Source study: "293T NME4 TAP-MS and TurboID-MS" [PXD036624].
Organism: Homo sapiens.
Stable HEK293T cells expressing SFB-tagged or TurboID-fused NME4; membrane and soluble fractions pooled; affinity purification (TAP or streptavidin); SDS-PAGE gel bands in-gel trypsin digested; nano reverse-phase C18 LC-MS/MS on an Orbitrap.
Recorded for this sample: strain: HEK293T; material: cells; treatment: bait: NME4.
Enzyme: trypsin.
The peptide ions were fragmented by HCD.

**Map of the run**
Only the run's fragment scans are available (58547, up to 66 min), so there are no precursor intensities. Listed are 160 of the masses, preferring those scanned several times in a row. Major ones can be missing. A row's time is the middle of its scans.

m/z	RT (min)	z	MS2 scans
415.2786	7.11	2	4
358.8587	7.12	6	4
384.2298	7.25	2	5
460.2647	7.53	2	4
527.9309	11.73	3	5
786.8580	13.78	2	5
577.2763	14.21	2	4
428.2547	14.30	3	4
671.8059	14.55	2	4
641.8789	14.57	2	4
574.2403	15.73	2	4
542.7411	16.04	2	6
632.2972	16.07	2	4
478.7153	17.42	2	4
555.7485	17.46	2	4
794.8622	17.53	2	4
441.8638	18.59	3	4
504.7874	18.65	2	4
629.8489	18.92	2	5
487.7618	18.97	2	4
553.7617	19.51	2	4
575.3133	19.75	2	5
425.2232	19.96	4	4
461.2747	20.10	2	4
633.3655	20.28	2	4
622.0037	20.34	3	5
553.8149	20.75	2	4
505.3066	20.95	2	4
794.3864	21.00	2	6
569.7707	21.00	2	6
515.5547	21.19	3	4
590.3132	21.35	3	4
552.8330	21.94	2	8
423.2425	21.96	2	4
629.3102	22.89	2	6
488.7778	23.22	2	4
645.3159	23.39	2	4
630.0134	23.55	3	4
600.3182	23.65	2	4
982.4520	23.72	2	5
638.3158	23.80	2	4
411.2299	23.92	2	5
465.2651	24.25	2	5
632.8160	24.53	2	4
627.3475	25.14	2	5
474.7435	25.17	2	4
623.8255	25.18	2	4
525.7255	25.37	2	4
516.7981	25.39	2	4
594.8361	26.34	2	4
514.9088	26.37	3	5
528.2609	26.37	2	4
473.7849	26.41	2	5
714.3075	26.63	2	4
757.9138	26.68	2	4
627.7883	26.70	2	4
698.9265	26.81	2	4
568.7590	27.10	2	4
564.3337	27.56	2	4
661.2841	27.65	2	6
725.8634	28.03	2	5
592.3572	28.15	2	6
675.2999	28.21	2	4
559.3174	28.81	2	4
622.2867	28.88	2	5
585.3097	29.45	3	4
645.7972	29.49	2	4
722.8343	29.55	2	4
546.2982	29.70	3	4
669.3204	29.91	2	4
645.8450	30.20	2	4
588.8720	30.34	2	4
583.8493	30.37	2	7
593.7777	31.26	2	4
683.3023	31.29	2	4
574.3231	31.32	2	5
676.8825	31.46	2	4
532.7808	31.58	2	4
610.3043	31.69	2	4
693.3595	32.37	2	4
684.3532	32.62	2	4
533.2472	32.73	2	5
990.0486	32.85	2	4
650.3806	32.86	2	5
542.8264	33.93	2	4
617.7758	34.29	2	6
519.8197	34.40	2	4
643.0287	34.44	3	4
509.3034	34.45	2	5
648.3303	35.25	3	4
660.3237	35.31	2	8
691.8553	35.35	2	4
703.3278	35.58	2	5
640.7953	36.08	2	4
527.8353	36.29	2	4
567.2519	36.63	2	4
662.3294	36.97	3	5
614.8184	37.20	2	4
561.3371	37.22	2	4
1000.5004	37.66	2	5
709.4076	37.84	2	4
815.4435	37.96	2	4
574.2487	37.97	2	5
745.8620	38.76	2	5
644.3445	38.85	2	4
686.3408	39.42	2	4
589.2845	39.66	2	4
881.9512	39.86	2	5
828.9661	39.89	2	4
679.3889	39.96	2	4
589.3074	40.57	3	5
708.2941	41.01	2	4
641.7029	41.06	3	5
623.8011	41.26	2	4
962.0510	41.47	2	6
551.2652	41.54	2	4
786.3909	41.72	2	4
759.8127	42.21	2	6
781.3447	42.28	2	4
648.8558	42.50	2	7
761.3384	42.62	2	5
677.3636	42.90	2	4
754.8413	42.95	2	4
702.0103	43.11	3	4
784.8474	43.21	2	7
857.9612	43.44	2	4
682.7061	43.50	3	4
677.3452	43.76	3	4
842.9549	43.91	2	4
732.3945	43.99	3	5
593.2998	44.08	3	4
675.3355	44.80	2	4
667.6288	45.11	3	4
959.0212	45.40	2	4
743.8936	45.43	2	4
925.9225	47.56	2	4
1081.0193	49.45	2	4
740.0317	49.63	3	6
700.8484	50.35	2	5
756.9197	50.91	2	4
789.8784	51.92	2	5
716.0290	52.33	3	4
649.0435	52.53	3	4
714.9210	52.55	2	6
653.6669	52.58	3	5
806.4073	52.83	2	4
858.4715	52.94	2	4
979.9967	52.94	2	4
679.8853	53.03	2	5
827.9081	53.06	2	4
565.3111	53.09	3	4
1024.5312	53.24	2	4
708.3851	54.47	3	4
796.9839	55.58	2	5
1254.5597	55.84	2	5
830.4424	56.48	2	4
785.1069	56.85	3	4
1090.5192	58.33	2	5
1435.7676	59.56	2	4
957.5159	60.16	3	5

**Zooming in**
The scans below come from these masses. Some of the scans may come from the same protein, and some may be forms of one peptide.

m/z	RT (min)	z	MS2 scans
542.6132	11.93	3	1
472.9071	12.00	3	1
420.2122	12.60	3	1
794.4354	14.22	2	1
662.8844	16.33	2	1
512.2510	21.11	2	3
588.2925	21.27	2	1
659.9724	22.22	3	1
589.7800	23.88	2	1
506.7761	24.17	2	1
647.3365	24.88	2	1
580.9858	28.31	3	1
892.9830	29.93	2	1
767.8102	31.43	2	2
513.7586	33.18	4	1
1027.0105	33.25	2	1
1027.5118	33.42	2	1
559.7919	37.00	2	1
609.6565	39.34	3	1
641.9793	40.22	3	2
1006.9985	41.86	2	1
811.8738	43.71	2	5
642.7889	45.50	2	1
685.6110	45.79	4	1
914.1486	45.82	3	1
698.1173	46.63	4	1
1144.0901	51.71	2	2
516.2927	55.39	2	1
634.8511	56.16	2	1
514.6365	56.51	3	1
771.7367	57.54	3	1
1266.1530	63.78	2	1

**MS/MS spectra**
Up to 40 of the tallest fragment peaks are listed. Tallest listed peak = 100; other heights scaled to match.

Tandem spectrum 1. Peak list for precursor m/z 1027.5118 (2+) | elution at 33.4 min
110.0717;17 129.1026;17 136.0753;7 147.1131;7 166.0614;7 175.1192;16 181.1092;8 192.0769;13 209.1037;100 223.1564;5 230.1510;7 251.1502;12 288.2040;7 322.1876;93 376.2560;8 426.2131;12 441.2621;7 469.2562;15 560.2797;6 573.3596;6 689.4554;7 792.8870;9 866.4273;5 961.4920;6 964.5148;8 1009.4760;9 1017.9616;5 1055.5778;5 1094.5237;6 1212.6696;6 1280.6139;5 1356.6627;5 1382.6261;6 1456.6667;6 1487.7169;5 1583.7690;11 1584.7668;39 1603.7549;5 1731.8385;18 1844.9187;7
Marked peaks:
immonium H	110.0717
y1-H2O	129.1026
immonium Y	136.0753
y1	147.1131
a2	181.1092
b2	209.1037
internal-HI-CO	223.1564
internal-TK	230.1510
internal-HI	251.1502
b3	322.1876
y3	376.2560
a4	441.2621
b4	469.2562
y6	689.4554
y14	1583.7690
y14 iso1	1584.7668
What it could be:
- AHIFPMADDYSDSLITKK isolated at M+2, very likely, 90%
Protein: 5-aminolevulinate synthase, non-specific, mitochondrial (ALAS1, P13196)

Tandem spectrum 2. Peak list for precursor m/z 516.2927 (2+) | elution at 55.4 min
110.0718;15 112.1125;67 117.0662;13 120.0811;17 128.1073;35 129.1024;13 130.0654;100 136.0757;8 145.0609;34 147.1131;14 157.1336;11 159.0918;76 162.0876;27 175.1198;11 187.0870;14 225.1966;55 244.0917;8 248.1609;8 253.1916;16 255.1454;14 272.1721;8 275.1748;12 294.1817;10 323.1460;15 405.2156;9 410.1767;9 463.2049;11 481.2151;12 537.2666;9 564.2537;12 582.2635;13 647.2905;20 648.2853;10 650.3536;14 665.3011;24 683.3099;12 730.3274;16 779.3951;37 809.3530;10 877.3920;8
Marked peaks:
a1	112.1125
immonium F	120.0811
y1-H2O	129.1024
y1	147.1131
a2	225.1966
b2	253.1916
y2	294.1817
y3-NH3	405.2156
y4	537.2666
y5	650.3536
y6	779.3951
What it could be:
- [Delta:H(2)C(2)]-ILELDQFK, likely, 80%
- none of these, long shot, 20%
Protein: X-ray repair cross-complementing protein 6 (XRCC6, P12956), if the peptide is right

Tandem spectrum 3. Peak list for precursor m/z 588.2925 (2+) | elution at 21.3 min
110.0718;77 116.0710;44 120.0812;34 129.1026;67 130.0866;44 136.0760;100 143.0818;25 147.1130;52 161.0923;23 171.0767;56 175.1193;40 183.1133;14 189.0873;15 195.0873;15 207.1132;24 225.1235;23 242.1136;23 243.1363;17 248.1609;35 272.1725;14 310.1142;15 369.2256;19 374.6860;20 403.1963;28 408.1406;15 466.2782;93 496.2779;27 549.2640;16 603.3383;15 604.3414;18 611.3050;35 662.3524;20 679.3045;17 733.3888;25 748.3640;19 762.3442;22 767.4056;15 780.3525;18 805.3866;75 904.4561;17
Marked peaks:
immonium F	120.0812
y1-H2O	129.1026
y1-NH3	130.0866
y1	147.1130
a2	207.1132
y2	248.1609
y4	496.2779
What it could be:
- SFNRSSTFTK isolated at M+1, likely, 75%
- none of these, long shot, 25%
Protein: Zinc finger protein 254 (ZNF254, O75437), if the peptide is right

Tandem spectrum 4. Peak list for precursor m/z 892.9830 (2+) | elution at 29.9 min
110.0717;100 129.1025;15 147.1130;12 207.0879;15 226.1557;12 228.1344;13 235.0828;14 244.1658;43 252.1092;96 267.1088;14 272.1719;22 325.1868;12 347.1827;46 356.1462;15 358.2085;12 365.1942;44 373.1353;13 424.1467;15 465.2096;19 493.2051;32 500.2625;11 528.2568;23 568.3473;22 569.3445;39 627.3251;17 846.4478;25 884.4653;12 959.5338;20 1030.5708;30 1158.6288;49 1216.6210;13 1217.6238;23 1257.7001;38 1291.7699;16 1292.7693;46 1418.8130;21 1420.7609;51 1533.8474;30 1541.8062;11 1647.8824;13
Marked peaks:
immonium H	110.0717
internal-NI	228.1344
b2-NH3	235.0828
b2	252.1092
y2	272.1719
b3-H2O	347.1827
b3	365.1942
a4	500.2625
b4	528.2568
y5	569.3445
b5	627.3251
y7	846.4478
prec-NH3++	884.4653
y8	959.5338
y9	1030.5708
y10	1158.6288
b10	1216.6210
y11	1257.7001
y12	1420.7609
y13	1533.8474
y14	1647.8824
What it could be:
- HNIYVQAINYPTVPR, very likely, 90%
Protein: 5-aminolevulinate synthase, non-specific, mitochondrial (ALAS1, P13196)

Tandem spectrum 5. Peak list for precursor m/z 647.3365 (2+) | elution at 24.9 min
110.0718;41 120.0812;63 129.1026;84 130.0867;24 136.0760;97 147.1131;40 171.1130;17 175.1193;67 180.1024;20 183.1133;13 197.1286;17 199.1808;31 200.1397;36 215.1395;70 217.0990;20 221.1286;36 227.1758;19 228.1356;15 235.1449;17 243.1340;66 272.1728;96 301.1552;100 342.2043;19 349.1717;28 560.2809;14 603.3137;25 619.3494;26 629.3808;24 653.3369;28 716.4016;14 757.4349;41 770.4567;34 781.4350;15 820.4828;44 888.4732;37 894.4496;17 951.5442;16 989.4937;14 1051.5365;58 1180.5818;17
Marked peaks:
immonium Y	136.0760
y1	175.1193
a2	215.1395
b2	243.1340
y5	629.3808
y6	757.4349
y7	888.4732
y8	1051.5365
y9	1180.5818
What it could be:
- IEYMQQNLVR, near certain, 99%
Protein: Box C/D snoRNA protein 1 (ZNHIT6, Q9NWK9)

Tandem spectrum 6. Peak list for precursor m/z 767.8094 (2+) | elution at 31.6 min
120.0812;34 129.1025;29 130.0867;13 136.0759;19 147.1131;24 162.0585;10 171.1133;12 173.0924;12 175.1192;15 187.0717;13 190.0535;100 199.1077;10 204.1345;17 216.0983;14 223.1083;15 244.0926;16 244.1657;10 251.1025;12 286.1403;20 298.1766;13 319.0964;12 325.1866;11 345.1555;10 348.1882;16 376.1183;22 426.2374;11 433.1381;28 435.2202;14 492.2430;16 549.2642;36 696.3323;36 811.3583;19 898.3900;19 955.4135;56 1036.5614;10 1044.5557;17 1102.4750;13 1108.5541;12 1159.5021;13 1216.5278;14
Marked peaks:
immonium F	120.0812
y1-H2O	129.1025
y1-NH3	130.0867
y1	147.1131
a1	162.0585
internal-EG	187.0717
b1	190.0535
y2	204.1345
internal-EGG	244.0926
b2	319.0964
y4	348.1882
b3	376.1183
b4	433.1381
y5	435.2202
y6	492.2430
y7	549.2642
y8	696.3323
y9	811.3583
y10	898.3900
y11	955.4135
y12	1102.4750
y13	1159.5021
y14	1216.5278
What it could be:
- [Acetyl]-M[Oxidation]EGGFGSDFGGSGSGK, near certain, 99%
Protein: Mitochondrial import inner membrane translocase subunit Tim13 (TIMM13, Q9Y5L4)

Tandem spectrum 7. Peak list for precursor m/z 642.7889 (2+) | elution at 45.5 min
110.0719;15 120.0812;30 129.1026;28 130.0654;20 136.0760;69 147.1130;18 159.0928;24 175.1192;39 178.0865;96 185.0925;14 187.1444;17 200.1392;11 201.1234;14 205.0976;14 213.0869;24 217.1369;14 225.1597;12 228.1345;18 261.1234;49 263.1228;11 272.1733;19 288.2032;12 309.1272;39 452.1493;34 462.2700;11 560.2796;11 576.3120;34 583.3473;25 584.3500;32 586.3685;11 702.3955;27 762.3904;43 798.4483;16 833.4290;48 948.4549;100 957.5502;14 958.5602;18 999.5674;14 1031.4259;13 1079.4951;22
Marked peaks:
immonium Y	136.0760
immonium W	159.0928
y1	175.1192
a1	178.0865
internal-TV	201.1234
a2	309.1272
b3	452.1493
y4	462.2700
y5	576.3120
y6	762.3904
y7	833.4290
y8	948.4549
y9	1079.4951
What it could be:
- [Acetyl]-YMDAWNTVSR, very likely, 85%
- none of these, long shot, 15%
Protein: Mitochondrial import inner membrane translocase subunit Tim13 (TIMM13, Q9Y5L4)

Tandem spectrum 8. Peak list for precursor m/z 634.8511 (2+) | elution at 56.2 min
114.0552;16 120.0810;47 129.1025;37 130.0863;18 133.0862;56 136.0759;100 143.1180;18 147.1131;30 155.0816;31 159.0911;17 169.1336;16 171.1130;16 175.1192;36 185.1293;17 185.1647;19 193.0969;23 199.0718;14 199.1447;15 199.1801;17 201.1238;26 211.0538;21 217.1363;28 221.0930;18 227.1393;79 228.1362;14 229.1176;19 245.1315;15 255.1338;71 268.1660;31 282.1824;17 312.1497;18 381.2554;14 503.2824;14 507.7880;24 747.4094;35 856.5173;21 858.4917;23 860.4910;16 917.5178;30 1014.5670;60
Marked peaks:
y1-H2O	129.1025
y1-NH3	130.0863
y1	147.1131
a2	227.1393
b2	255.1338
internal-PGL	268.1660
y4	503.2824
y9++	507.7880
y6	747.4094
y7	860.4910
y8	917.5178
y9	1014.5670
What it could be:
- [Delta:H(2)C(2)]-LDPGLIMEQVK, likely, 80%
- none of these, long shot, 20%
Protein: Mitochondrial import inner membrane translocase subunit Tim13 (TIMM13, Q9Y5L4), if the peptide is right

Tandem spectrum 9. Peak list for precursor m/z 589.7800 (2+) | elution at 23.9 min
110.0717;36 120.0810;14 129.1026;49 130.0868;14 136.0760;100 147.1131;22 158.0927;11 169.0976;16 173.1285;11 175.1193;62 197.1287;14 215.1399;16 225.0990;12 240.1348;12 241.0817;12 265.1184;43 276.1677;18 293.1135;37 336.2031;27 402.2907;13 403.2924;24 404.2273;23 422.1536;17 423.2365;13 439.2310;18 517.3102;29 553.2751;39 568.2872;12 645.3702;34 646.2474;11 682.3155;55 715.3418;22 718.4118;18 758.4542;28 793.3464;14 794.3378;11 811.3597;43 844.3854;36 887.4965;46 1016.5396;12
Marked peaks:
y1-H2O	129.1026
y1-NH3	130.0868
y1	147.1131
b2-H2O	169.0976
b3-H2O	240.1348
What it could be:
- VSAVQMDDWK, toss-up, 60%
- none of these, toss-up, 40%
Protein: F-box/WD repeat-containing protein 8 (FBXW8, Q8N3Y1), if the peptide is right
Looks chimeric with: VVHSYEELEENYTR (3+, m/z 589.95): y1 175.1193, y2 276.1677, b3 336.2031, b4 423.2365, y3 439.2310, y4 553.2751, y5 682.3155, b6 715.3418, y6 811.3597, b7 844.3854

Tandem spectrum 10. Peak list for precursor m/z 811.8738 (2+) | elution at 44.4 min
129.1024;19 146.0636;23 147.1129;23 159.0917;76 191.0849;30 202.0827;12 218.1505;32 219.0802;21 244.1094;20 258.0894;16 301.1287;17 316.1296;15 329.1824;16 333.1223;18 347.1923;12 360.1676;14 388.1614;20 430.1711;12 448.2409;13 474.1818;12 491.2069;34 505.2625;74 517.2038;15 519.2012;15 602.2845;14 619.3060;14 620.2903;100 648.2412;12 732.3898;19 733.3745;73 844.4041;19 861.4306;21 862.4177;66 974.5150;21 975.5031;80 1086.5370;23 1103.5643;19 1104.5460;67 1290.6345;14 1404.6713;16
Marked peaks:
y1-H2O	129.1024
y1	147.1129
immonium W	159.0917
a2	191.0849
internal-SGG	202.0827
y2	218.1505
b2	219.0802
internal-GW	244.1094
b3-H2O	258.0894
internal-GGW	301.1287
internal-WE	316.1296
y3-H2O	329.1824
b4	333.1223
y3	347.1923
internal-SGGW	388.1614
internal-GGWE	430.1711
y4	448.2409
a5	491.2069
y5	505.2625
b5	519.2012
y6-H2O	602.2845
y6	620.2903
b6	648.2412
y7	733.3745
y8-H2O	844.4041
y8	862.4177
y9	975.5031
y10-H2O	1086.5370
y10	1104.5460
y11	1290.6345
y13	1404.6713
What it could be:
- MSGGWELELN[Deamidated]GTEAK, very likely, 95%
Protein: Complement component 1 Q subcomponent-binding protein, mitochondrial (C1QBP, Q07021)

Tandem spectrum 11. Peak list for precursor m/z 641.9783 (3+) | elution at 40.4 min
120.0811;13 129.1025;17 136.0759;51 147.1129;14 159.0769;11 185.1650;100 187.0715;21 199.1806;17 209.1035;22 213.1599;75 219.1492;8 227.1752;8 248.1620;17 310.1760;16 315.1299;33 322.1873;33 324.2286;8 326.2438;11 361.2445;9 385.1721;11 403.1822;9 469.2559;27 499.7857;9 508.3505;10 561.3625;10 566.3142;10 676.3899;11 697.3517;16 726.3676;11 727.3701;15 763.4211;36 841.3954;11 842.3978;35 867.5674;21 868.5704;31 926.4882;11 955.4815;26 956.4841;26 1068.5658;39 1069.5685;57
Marked peaks:
immonium F	120.0811
y1-H2O	129.1025
immonium Y	136.0759
y1	147.1129
b2	209.1035
y2	248.1620
b3	322.1873
y3	361.2445
internal-SDSL	403.1822
b4	469.2559
y5	561.3625
b5	566.3142
y6	676.3899
b6	697.3517
y7	763.4211
y8	926.4882
What it could be:
- AHIFPMADDYSDSLITK, near certain, 99%
Protein: 5-aminolevulinate synthase, non-specific, mitochondrial (ALAS1, P13196)

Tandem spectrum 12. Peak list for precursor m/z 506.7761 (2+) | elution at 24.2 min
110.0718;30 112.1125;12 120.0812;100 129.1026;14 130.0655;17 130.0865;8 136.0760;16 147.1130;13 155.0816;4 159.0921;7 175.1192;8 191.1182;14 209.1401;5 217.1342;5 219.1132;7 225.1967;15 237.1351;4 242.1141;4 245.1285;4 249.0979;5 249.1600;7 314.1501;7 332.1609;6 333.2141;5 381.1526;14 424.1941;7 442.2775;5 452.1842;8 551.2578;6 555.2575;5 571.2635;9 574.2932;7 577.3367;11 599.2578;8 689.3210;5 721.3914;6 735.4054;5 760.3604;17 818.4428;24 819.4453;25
Marked peaks:
a1	112.1125
y1	175.1192
a2	225.1967
y5	574.2932
y6	689.3210
y7	760.3604
What it could be:
- [Delta:H(2)C(2)]-LLADQAEAR, toss-up, 40%
- none of these, toss-up, 60%
Protein: Large ribosomal subunit protein eL19 (RPL19, P84098), if the peptide is right

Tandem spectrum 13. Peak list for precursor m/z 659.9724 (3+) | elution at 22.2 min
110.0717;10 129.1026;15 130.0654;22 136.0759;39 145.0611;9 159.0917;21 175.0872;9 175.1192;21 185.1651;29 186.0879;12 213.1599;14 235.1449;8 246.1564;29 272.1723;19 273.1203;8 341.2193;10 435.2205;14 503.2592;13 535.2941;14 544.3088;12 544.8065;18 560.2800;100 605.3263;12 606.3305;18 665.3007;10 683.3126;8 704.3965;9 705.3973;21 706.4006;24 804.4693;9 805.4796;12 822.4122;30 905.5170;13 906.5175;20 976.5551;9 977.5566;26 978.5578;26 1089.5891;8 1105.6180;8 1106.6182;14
Marked peaks: -
What it could be: unassigned

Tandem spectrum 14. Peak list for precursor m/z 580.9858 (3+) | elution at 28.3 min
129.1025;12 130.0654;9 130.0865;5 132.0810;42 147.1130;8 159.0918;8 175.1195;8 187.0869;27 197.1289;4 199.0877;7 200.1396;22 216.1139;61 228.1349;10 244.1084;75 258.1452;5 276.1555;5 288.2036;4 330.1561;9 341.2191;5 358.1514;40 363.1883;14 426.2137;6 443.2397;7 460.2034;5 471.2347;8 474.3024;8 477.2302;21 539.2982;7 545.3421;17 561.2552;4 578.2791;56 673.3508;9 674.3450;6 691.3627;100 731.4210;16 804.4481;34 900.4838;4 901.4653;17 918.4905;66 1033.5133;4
Marked peaks:
y1	175.1195
a2	197.1289
y3-NH3++	200.1396
y4	545.3421
y8	1033.5133
What it could be:
- [Gln->pyro-Glu]-QIILEKEETEELKR, toss-up, 60%
- none of these, toss-up, 40%
Protein: X-ray repair cross-complementing protein 6 (XRCC6, P12956), if the peptide is right
Looks chimeric with: GWNILTNSEK (2+, m/z 581.30): y1 147.1130, b2 244.1084, y2 276.1555, b3 358.1514, y3 363.1883, b4 471.2347, y4 477.2302, y5 578.2791, y6 691.3627, y7 804.4481, y8 918.4905

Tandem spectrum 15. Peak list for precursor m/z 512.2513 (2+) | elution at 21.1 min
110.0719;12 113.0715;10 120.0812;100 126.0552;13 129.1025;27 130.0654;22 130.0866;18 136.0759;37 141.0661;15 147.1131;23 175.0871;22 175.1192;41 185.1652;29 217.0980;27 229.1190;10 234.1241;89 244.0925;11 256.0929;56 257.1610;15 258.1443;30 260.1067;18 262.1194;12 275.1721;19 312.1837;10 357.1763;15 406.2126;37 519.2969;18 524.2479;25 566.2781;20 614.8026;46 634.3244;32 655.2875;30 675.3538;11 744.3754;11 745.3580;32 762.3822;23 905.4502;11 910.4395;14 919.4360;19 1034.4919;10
Marked peaks:
immonium F	120.0812
y1-H2O	129.1025
y1-NH3	130.0866
y1	147.1131
internal-DI	229.1190
a2	234.1241
internal-QD	244.0925
y2-H2O	257.1610
y2-NH3	258.1443
internal-MQ	260.1067
b2	262.1194
y2	275.1721
internal-QDI	357.1763
y3	406.2126
y4	519.2969
y5	634.3244
y6-H2O	744.3754
y6-NH3	745.3580
y6	762.3822
What it could be:
- NFQDIMQK, near certain, 99%
Protein: 5-aminolevulinate synthase, non-specific, mitochondrial (ALAS1, P13196)

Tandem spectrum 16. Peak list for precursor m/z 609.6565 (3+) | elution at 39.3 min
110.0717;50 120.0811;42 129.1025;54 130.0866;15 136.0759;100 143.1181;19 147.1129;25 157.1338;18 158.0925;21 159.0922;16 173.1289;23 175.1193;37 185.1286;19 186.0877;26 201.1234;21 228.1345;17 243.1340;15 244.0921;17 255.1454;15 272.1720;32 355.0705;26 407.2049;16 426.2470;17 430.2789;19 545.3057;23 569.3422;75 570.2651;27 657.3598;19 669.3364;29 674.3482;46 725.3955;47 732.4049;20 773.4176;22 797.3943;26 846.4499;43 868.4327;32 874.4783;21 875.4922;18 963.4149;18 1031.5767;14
Compared with scan 4, this peptide measures about 42.00 Da heavier. The peaks in common include that scan's y2, y5 and y7. Moved by the same mass: scan 4's b4 to 570.2651, b5 to 669.3364.
Marked peaks:
immonium H	110.0717
immonium Y	136.0759
internal-AI-CO	157.1338
y1-NH3	158.0925
internal-TV-CO	173.1289
y1	175.1193
internal-AI	185.1286
internal-TV	201.1234
y4-NH3++	228.1345
y2-NH3	255.1454
y2	272.1720
b3	407.2049
y5	569.3422
b4	570.2651
b5	669.3364
y6	732.4049
b6	797.3943
y7	846.4499
b7	868.4327
What it could be:
- [Acetyl]-HNIYVQAINYPTVPR, very likely, 85%
- none of these, long shot, 15%
Protein: 5-aminolevulinate synthase, non-specific, mitochondrial (ALAS1, P13196)

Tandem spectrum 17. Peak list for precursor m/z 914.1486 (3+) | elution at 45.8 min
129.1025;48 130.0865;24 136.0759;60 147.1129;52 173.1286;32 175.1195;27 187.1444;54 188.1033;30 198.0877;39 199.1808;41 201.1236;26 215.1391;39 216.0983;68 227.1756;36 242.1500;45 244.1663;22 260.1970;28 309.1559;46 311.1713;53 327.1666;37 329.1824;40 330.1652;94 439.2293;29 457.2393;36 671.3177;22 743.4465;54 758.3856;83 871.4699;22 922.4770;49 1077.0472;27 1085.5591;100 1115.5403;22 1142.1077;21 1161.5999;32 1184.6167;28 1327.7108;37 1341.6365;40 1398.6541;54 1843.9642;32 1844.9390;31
Marked peaks:
y1-H2O	129.1025
y1-NH3	130.0865
y1	147.1129
a2	188.1033
b2-H2O	198.0877
b2	216.0983
y2	260.1970
internal-PTQ-H2O	309.1559
b3-H2O	311.1713
internal-PTQ	327.1666
b3	329.1824
b4-H2O	439.2293
b4	457.2393
y15++	922.4770
y18-NH3++	1077.0472
y18++	1085.5591
y19++	1142.1077
What it could be:
- NTIQLPTQPLNSEEWDKLKEDLK isolated at M+1, very likely, 90%
Protein: Mitochondrial ribonuclease P catalytic subunit (PRORP, O15091)

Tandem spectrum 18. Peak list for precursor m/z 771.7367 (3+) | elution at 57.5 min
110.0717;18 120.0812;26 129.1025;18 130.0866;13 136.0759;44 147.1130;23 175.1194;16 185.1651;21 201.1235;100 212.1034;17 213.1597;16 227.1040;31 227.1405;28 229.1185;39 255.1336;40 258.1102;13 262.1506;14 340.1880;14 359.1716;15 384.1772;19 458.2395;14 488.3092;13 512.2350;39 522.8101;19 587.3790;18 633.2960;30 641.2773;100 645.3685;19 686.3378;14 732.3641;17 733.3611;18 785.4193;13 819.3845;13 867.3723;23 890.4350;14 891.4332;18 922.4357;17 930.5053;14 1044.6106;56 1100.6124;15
Marked peaks:
immonium F	120.0812
y1-H2O	129.1025
y1-NH3	130.0866
y1	147.1130
internal-VI-CO	185.1651
internal-VE-CO	201.1235
internal-PN	212.1034
internal-VI	213.1597
internal-EP	227.1040
a2	227.1405
internal-VE	229.1185
b2	255.1336
internal-EQ	258.1102
internal-PEL	340.1880
internal-PNF	359.1716
b3	384.1772
internal-PNFV	458.2395
y4	488.3092
b4	512.2350
y9++	522.8101
y5	587.3790
b5	641.2773
b7	867.3723
y9	1044.6106
What it could be:
- [Delta:H(2)C(2)]-VEEQEPELTSTPNFVVEVIK, toss-up, 40%
- none of these, toss-up, 60%
Protein: Complement component 1 Q subcomponent-binding protein, mitochondrial (C1QBP, Q07021), if the peptide is right

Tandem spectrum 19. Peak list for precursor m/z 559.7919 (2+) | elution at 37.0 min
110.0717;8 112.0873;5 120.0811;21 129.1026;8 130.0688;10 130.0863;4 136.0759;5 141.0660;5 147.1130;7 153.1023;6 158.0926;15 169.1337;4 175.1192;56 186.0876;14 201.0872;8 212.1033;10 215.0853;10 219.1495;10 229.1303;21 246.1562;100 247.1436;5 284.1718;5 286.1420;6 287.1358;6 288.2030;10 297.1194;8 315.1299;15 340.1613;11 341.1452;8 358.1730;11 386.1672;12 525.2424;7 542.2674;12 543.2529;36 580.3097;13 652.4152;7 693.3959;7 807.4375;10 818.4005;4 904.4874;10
Marked peaks:
immonium R-NH3	112.0873
a1	130.0688
immonium Y	136.0759
y1-NH3	158.0926
y1	175.1192
b2	215.0853
y2	288.2030
y4	580.3097
y5	693.3959
y6	807.4375
y7	904.4874
What it could be:
- [Delta:H(2)C(2)]-MGPNIYELR, very likely, 85%
- none of these, long shot, 15%
Protein: Protein NipSnap homolog 1 (NIPSNAP1, Q9BPW8)

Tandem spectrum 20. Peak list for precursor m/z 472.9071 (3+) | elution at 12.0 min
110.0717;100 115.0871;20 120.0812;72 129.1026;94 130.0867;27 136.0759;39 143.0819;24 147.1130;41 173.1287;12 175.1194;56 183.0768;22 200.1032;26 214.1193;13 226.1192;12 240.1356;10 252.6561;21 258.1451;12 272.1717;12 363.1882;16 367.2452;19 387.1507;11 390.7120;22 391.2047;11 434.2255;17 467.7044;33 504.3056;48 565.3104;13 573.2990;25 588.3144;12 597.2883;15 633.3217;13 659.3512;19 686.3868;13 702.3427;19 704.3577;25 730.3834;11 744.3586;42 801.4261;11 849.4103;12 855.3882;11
Marked peaks:
immonium H	110.0717
immonium F	120.0812
y1	175.1194
b4++	252.6561
b3	367.2452
b6++	390.7120
b4	504.3056
y5-CH4SO	573.2990
y6-CH4SO	702.3427
y7-CH4SO	849.4103
What it could be:
- RPLHFEVM[Oxidation]SER, very likely, 90%
Protein: 5-aminolevulinate synthase, non-specific, mitochondrial (ALAS1, P13196)

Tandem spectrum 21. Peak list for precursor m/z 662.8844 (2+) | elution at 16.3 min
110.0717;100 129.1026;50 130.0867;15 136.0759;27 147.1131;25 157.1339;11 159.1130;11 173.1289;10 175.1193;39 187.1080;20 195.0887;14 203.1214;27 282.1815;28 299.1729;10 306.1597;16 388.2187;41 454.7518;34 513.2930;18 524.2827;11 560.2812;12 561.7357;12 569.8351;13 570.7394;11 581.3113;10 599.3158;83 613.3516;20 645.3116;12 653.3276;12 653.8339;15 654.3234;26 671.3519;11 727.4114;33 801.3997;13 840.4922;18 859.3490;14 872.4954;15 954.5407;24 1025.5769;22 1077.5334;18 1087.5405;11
Marked peaks:
y1-H2O	129.1026
y1-NH3	130.0867
y1	147.1131
a2	159.1130
b2	187.1080
b3-H2O	282.1815
internal-LAN	299.1729
y4	388.2187
y10++	513.2930
y11++	569.8351
y6-H2O	581.3113
y6	599.3158
y12++	613.3516
y7	727.4114
y8	840.4922
y9	954.5407
y10	1025.5769
What it could be:
- VSLANLKPNPGSK, near certain, 99%
Protein: Large ribosomal subunit protein uL15m (MRPL15, Q9P015)

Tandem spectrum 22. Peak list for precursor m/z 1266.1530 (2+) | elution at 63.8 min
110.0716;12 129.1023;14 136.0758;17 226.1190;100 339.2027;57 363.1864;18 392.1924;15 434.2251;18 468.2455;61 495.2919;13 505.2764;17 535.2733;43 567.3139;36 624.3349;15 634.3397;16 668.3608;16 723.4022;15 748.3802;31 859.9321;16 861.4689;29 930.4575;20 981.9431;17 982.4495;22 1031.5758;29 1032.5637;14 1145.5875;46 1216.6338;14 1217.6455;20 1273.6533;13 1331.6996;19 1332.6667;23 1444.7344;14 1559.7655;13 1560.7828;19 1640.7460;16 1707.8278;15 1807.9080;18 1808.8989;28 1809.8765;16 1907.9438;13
Marked peaks:
a2	129.1023
internal-PQI	339.2027
y3	363.1864
y4	434.2251
internal-PQIE	468.2455
b5	495.2919
y5	535.2733
internal-PQIEV	567.3139
b6	624.3349
y6	634.3397
internal-PQIEVT	668.3608
b7	723.4022
y7	748.3802
y8	861.4689
y10	1031.5758
y17	1807.9080
y17 iso1	1808.8989
What it could be:
- GVPQIEVTFDIDANGILNVTATDK isolated at M+1, very likely, 90%
Protein: Heat shock 70 kDa protein 1A (HSPA1A, P0DMV8) (or a close relative)

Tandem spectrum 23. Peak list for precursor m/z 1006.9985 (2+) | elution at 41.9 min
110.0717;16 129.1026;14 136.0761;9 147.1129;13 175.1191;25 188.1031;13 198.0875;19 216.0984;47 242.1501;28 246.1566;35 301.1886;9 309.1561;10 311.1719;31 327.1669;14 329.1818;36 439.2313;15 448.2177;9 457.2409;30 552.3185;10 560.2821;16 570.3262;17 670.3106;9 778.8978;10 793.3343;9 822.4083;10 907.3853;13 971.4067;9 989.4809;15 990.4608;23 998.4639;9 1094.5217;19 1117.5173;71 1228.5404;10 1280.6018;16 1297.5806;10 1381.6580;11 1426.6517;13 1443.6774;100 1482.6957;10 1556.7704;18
Marked peaks:
y1-H2O	129.1026
y1	147.1129
a2	188.1031
b2-H2O	198.0875
b2	216.0984
internal-IQ	242.1501
a3	301.1886
internal-PTQ-H2O	309.1561
b3-H2O	311.1719
internal-PTQ	327.1669
b3	329.1818
b4-H2O	439.2313
y3	448.2177
b4	457.2409
b5-H2O	552.3185
b5	570.3262
y6	793.3343
y7	907.3853
y9	1117.5173
y10-NH3	1228.5404
y12-NH3	1426.6517
y12	1443.6774
y13	1556.7704
What it could be:
- NTIQLPTQPLNSEEWDK, near certain, 99%
Protein: Mitochondrial ribonuclease P catalytic subunit (PRORP, O15091)

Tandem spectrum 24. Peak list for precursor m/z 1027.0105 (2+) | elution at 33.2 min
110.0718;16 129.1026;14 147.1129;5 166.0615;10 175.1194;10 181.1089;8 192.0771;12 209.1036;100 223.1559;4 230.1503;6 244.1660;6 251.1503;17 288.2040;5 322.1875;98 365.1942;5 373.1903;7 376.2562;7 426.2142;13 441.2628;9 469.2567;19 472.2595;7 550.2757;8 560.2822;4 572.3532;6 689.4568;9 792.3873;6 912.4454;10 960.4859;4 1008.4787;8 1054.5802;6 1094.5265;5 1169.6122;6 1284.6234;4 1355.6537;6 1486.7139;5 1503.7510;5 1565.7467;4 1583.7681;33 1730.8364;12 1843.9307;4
Marked peaks:
immonium H	110.0718
y1-H2O	129.1026
y1	147.1129
a2	181.1089
b2	209.1036
internal-HI-CO	223.1559
internal-TK	230.1503
internal-HI	251.1503
b3	322.1875
y3	376.2562
a4	441.2628
b4	469.2567
y6	689.4568
y14++	792.3873
y9	1054.5802
y10	1169.6122
y11	1284.6234
y13	1486.7139
y14-H2O	1565.7467
y14	1583.7681
y15	1730.8364
y16	1843.9307
What it could be:
- AHIFPMADDYSDSLITKK isolated at M+1, near certain, 99%
Protein: 5-aminolevulinate synthase, non-specific, mitochondrial (ALAS1, P13196)

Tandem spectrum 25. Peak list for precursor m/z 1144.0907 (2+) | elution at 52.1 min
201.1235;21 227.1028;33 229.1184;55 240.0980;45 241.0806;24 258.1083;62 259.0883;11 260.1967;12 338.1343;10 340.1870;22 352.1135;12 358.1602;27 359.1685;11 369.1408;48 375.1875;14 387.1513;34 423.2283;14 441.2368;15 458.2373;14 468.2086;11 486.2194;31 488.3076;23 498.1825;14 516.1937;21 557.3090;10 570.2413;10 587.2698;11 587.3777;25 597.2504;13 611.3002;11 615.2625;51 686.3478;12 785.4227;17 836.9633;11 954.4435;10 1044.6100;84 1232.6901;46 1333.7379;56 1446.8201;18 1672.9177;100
Marked peaks:
a2	201.1235
internal-EP	227.1028
b2	229.1184
internal-EQ-H2O	240.0980
internal-EQ	258.1083
y2	260.1967
internal-PEL	340.1870
b3	358.1602
internal-PNF	359.1685
internal-EEQ-H2O	369.1408
internal-EEQ	387.1513
internal-PELT	441.2368
internal-PNFV	458.2373
b4-H2O	468.2086
b4	486.2194
y4	488.3076
internal-EEQE	516.1937
internal-PNFVV	557.3090
a5	587.2698
y5	587.3777
b5-H2O	597.2504
b5	615.2625
internal-PNFVVE	686.3478
y15++	836.9633
b8	954.4435
y9	1044.6100
y11	1232.6901
y12	1333.7379
y13	1446.8201
y15	1672.9177
What it could be:
- VEEQEPELTSTPNFVVEVIK, near certain, 99%
Protein: Complement component 1 Q subcomponent-binding protein, mitochondrial (C1QBP, Q07021)

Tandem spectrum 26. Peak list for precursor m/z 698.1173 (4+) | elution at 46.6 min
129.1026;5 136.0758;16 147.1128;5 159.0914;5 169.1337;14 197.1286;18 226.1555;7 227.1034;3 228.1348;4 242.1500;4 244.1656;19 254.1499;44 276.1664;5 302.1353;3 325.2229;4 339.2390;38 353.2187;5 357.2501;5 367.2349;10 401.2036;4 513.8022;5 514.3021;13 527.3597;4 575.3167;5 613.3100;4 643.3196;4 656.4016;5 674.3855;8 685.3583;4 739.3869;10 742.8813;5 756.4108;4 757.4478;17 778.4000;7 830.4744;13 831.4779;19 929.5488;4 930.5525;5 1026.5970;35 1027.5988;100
Marked peaks:
y1-H2O	129.1026
immonium Y	136.0758
y1	147.1128
y2-H2O	226.1555
b2	242.1500
y2	244.1656
internal-TEA	302.1353
internal-VKP	325.2229
y3-H2O	339.2390
y3	357.2501
internal-TEAV	401.2036
y5	527.3597
y6	656.4016
b6	739.3869
b12++	742.8813
y7	757.4478
b13++	778.4000
What it could be:
- IQFHNVKPEYLDAYNSLTEAVLPK, very likely, 90%
Protein: Protein NipSnap homolog 1 (NIPSNAP1, Q9BPW8)

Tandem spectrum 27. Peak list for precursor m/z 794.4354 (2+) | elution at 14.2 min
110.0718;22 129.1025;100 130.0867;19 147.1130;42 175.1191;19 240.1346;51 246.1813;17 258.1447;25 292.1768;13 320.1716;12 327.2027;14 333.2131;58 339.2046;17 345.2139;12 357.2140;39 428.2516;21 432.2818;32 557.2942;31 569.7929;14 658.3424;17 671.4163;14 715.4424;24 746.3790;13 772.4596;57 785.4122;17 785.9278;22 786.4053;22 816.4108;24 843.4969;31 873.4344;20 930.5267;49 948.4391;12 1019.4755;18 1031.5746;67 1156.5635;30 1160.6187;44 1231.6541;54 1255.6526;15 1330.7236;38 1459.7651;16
Marked peaks:
y1-H2O	129.1025
y1-NH3	130.0867
y1	147.1130
b2-H2O	240.1346
y2	246.1813
b2	258.1447
y3	333.2131
b3-H2O	339.2046
b3	357.2140
b4	428.2516
y4	432.2818
b5	557.2942
b12-H2O++	569.7929
b6	658.3424
y7	715.4424
y8	772.4596
prec-NH3++	785.9278
b8	816.4108
y9	843.4969
b9	873.4344
y10	930.5267
y11	1031.5746
y12	1160.6187
y13	1231.6541
b13	1255.6526
y14	1330.7236
y15	1459.7651
What it could be:
- KEVAETSAGPSVVSVK, near certain, 99%
Protein: 5-aminolevulinate synthase, non-specific, mitochondrial (ALAS1, P13196)

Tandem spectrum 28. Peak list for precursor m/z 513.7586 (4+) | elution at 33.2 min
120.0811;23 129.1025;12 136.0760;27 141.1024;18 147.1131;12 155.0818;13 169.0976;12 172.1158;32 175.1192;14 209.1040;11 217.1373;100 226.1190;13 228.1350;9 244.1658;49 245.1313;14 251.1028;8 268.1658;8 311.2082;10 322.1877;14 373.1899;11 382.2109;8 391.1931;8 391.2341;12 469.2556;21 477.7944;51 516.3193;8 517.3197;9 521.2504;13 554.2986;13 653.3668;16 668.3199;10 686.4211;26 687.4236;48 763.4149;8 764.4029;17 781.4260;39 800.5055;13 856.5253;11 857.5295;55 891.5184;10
Compared with scan 11, the neutral mass is about 128.09 Da heavier. Recurring here: that scan's b2, b3, b4 and y1. Moved by the same mass: that scan's y7 to 891.5184 (y8 here).
Marked peaks:
immonium F	120.0811
y1-H2O	129.1025
immonium Y	136.0760
y1	147.1131
b2	209.1040
b3	322.1877
b4	469.2556
y8	891.5184
What it could be:
- AHIFPMADDYSDSLITKK, very likely, 90%
Protein: 5-aminolevulinate synthase, non-specific, mitochondrial (ALAS1, P13196)
Looks chimeric with: MIQVYFPK (2+, m/z 513.28): y2 244.1658, b2 245.1313, b3 373.1899, y3 391.2341, y4 554.2986, y5 653.3668, y6 781.4260

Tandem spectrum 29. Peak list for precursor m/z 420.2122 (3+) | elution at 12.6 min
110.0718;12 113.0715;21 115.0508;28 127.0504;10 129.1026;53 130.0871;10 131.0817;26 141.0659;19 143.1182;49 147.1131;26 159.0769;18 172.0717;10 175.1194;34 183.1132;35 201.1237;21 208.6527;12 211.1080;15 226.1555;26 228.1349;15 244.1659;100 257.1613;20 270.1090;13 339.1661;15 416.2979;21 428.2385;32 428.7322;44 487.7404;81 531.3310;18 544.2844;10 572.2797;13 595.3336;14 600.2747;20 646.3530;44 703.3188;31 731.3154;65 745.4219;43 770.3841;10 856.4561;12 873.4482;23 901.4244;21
Marked peaks:
b2	115.0508
y1-H2O	129.1026
y1-NH3	130.0871
y1	147.1131
b3	172.0717
y2-H2O	226.1555
internal-GGI	228.1349
y2	244.1659
y9++	487.7404
y10++	544.2844
What it could be:
- GGGIGDRDGVMPK, very likely, 90%
Protein: 5-aminolevulinate synthase, non-specific, mitochondrial (ALAS1, P13196)

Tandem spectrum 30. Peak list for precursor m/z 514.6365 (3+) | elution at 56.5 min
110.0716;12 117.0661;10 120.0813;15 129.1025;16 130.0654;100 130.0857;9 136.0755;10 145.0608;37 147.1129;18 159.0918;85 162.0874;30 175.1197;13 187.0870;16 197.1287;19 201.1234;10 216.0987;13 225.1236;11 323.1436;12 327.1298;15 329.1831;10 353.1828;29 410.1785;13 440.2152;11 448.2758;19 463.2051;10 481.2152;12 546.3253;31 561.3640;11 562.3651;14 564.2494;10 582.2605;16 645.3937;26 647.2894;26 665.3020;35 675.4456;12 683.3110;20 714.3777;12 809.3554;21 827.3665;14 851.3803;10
Marked peaks:
y1-H2O	129.1025
y1-NH3	130.0857
y1	147.1129
y2-NH3	201.1234
b3-H2O	327.1298
b4-H2O	440.2152
y5	546.3253
y6	645.3937
What it could be:
- ESQLLLNVVSQLAK, toss-up, 60%
- none of these, toss-up, 40%
Protein: Mitochondrial ribonuclease P catalytic subunit (PRORP, O15091), if the peptide is right

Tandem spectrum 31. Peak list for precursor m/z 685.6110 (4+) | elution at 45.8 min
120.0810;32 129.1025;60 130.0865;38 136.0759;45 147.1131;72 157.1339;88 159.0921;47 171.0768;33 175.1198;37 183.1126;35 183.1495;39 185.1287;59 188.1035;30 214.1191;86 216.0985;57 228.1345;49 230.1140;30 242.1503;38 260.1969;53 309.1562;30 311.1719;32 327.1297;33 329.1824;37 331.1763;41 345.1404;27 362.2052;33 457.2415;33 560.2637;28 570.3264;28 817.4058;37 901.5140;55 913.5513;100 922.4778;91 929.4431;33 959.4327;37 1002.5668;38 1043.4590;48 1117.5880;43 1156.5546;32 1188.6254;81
Against scan 23, the neutral mass is about 726.43 Da heavier. The peaks in common include scan 23's b2, b3, b4, b5 and y1.
Marked peaks:
y1-H2O	129.1025
y1-NH3	130.0865
y1	147.1131
immonium W	159.0921
a2	188.1035
b2	216.0985
y2	260.1969
b3-H2O	311.1719
b3	329.1824
b4	457.2415
b5	570.3264
y13++	817.4058
y15++	922.4778
What it could be:
- NTIQLPTQPLNSEEWDKLKEDLK, very likely, 90%
Protein: Mitochondrial ribonuclease P catalytic subunit (PRORP, O15091)

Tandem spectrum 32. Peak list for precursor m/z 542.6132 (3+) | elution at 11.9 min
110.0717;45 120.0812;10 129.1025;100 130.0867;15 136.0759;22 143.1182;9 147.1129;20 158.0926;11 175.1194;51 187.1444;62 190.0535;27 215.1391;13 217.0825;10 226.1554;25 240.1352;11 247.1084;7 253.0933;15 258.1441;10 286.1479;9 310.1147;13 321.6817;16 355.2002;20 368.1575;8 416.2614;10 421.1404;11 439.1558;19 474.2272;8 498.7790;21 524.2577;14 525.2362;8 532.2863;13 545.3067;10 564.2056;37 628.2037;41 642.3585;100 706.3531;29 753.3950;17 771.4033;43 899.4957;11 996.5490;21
Marked peaks:
y1-H2O	129.1025
y1-NH3	130.0867
immonium Y	136.0759
y1	147.1129
a2	187.1444
b2	215.1391
y2-H2O	258.1441
y11++	706.3531
What it could be:
- TLSEEEKLKYEEK, toss-up, 60%
- none of these, toss-up, 40%
Protein: PMS1 protein homolog 1 (PMS1, P54277), if the peptide is right

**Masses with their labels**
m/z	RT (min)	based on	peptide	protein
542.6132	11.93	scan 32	TLSEEEKLKYEEK (uncertain)	PMS1, if the peptide is right
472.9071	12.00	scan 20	RPLHFEVM[Oxidation]SER	ALAS1
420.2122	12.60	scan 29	GGGIGDRDGVMPK	ALAS1
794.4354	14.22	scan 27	KEVAETSAGPSVVSVK	ALAS1
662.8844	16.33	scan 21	VSLANLKPNPGSK	MRPL15
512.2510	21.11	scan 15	NFQDIMQK	ALAS1
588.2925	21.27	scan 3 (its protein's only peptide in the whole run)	SFNRSSTFTK isolated at M+1 (uncertain)	ZNF254, if the peptide is right (rests on one peptide)
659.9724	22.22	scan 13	unlabelled	-
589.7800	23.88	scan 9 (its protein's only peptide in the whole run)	VSAVQMDDWK (uncertain)	FBXW8, if the peptide is right (rests on one peptide)
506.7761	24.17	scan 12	[Delta:H(2)C(2)]-LLADQAEAR (only a guess)	RPL19, if the peptide is right
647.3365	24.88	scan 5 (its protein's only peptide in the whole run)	IEYMQQNLVR	ZNHIT6 (rests on one peptide)
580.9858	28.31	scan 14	[Gln->pyro-Glu]-QIILEKEETEELKR (uncertain)	XRCC6, if the peptide is right
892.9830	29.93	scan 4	HNIYVQAINYPTVPR	ALAS1
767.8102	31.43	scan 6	[Acetyl]-M[Oxidation]EGGFGSDFGGSGSGK	TIMM13
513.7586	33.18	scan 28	AHIFPMADDYSDSLITKK	ALAS1
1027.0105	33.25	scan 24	AHIFPMADDYSDSLITKK isolated at M+1	ALAS1
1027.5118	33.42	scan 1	AHIFPMADDYSDSLITKK isolated at M+2	ALAS1
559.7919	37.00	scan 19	[Delta:H(2)C(2)]-MGPNIYELR	NIPSNAP1
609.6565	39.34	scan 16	[Acetyl]-HNIYVQAINYPTVPR	ALAS1
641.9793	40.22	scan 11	AHIFPMADDYSDSLITK	ALAS1
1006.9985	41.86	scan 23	NTIQLPTQPLNSEEWDK	PRORP
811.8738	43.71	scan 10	MSGGWELELN[Deamidated]GTEAK	C1QBP
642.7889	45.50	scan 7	[Acetyl]-YMDAWNTVSR	TIMM13
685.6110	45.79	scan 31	NTIQLPTQPLNSEEWDKLKEDLK	PRORP
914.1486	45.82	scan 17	NTIQLPTQPLNSEEWDKLKEDLK isolated at M+1	PRORP
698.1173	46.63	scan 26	IQFHNVKPEYLDAYNSLTEAVLPK	NIPSNAP1
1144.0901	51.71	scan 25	VEEQEPELTSTPNFVVEVIK	C1QBP
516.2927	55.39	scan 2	[Delta:H(2)C(2)]-ILELDQFK (uncertain)	XRCC6, if the peptide is right
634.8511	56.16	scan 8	[Delta:H(2)C(2)]-LDPGLIMEQVK (uncertain)	TIMM13, if the peptide is right
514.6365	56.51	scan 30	ESQLLLNVVSQLAK (uncertain)	PRORP, if the peptide is right
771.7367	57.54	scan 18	[Delta:H(2)C(2)]-VEEQEPELTSTPNFVVEVIK (only a guess)	C1QBP, if the peptide is right
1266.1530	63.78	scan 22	GVPQIEVTFDIDANGILNVTATDK isolated at M+1	HSPA1A (or a close relative)

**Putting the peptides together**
- Scans 1, 4, 11, 15, 16, 20, 24, 27, 28 and 29: 7 peptides of 5-aminolevulinate synthase, non-specific, mitochondrial (ALAS1, P13196). These scans cover residues 142-157, 169-176, 226-243, 423-435, 551-565 and 614-624 of its 640 residues.
- Scans 6 and 7: 2 peptides of Mitochondrial import inner membrane translocase subunit Tim13 (TIMM13, Q9Y5L4). These scans cover residues 1-16 and 73-82 of its 95 residues. Scan 8 may belong here too.
- Scans 10 and 25: 2 peptides of Complement component 1 Q subcomponent-binding protein, mitochondrial (C1QBP, Q07021). These scans cover residues 105-119 and 155-174 of its 282 residues. Scan 18 may belong here too.
- Scans 17, 23 and 31: 2 peptides of Mitochondrial ribonuclease P catalytic subunit (PRORP, O15091). These scans cover residues 110-132 of its 583 residues. Scan 30 may belong here too.
- Scans 19 and 26: 2 peptides of Protein NipSnap homolog 1 (NIPSNAP1, Q9BPW8). These scans cover residues 74-97 and 180-188 of its 284 residues.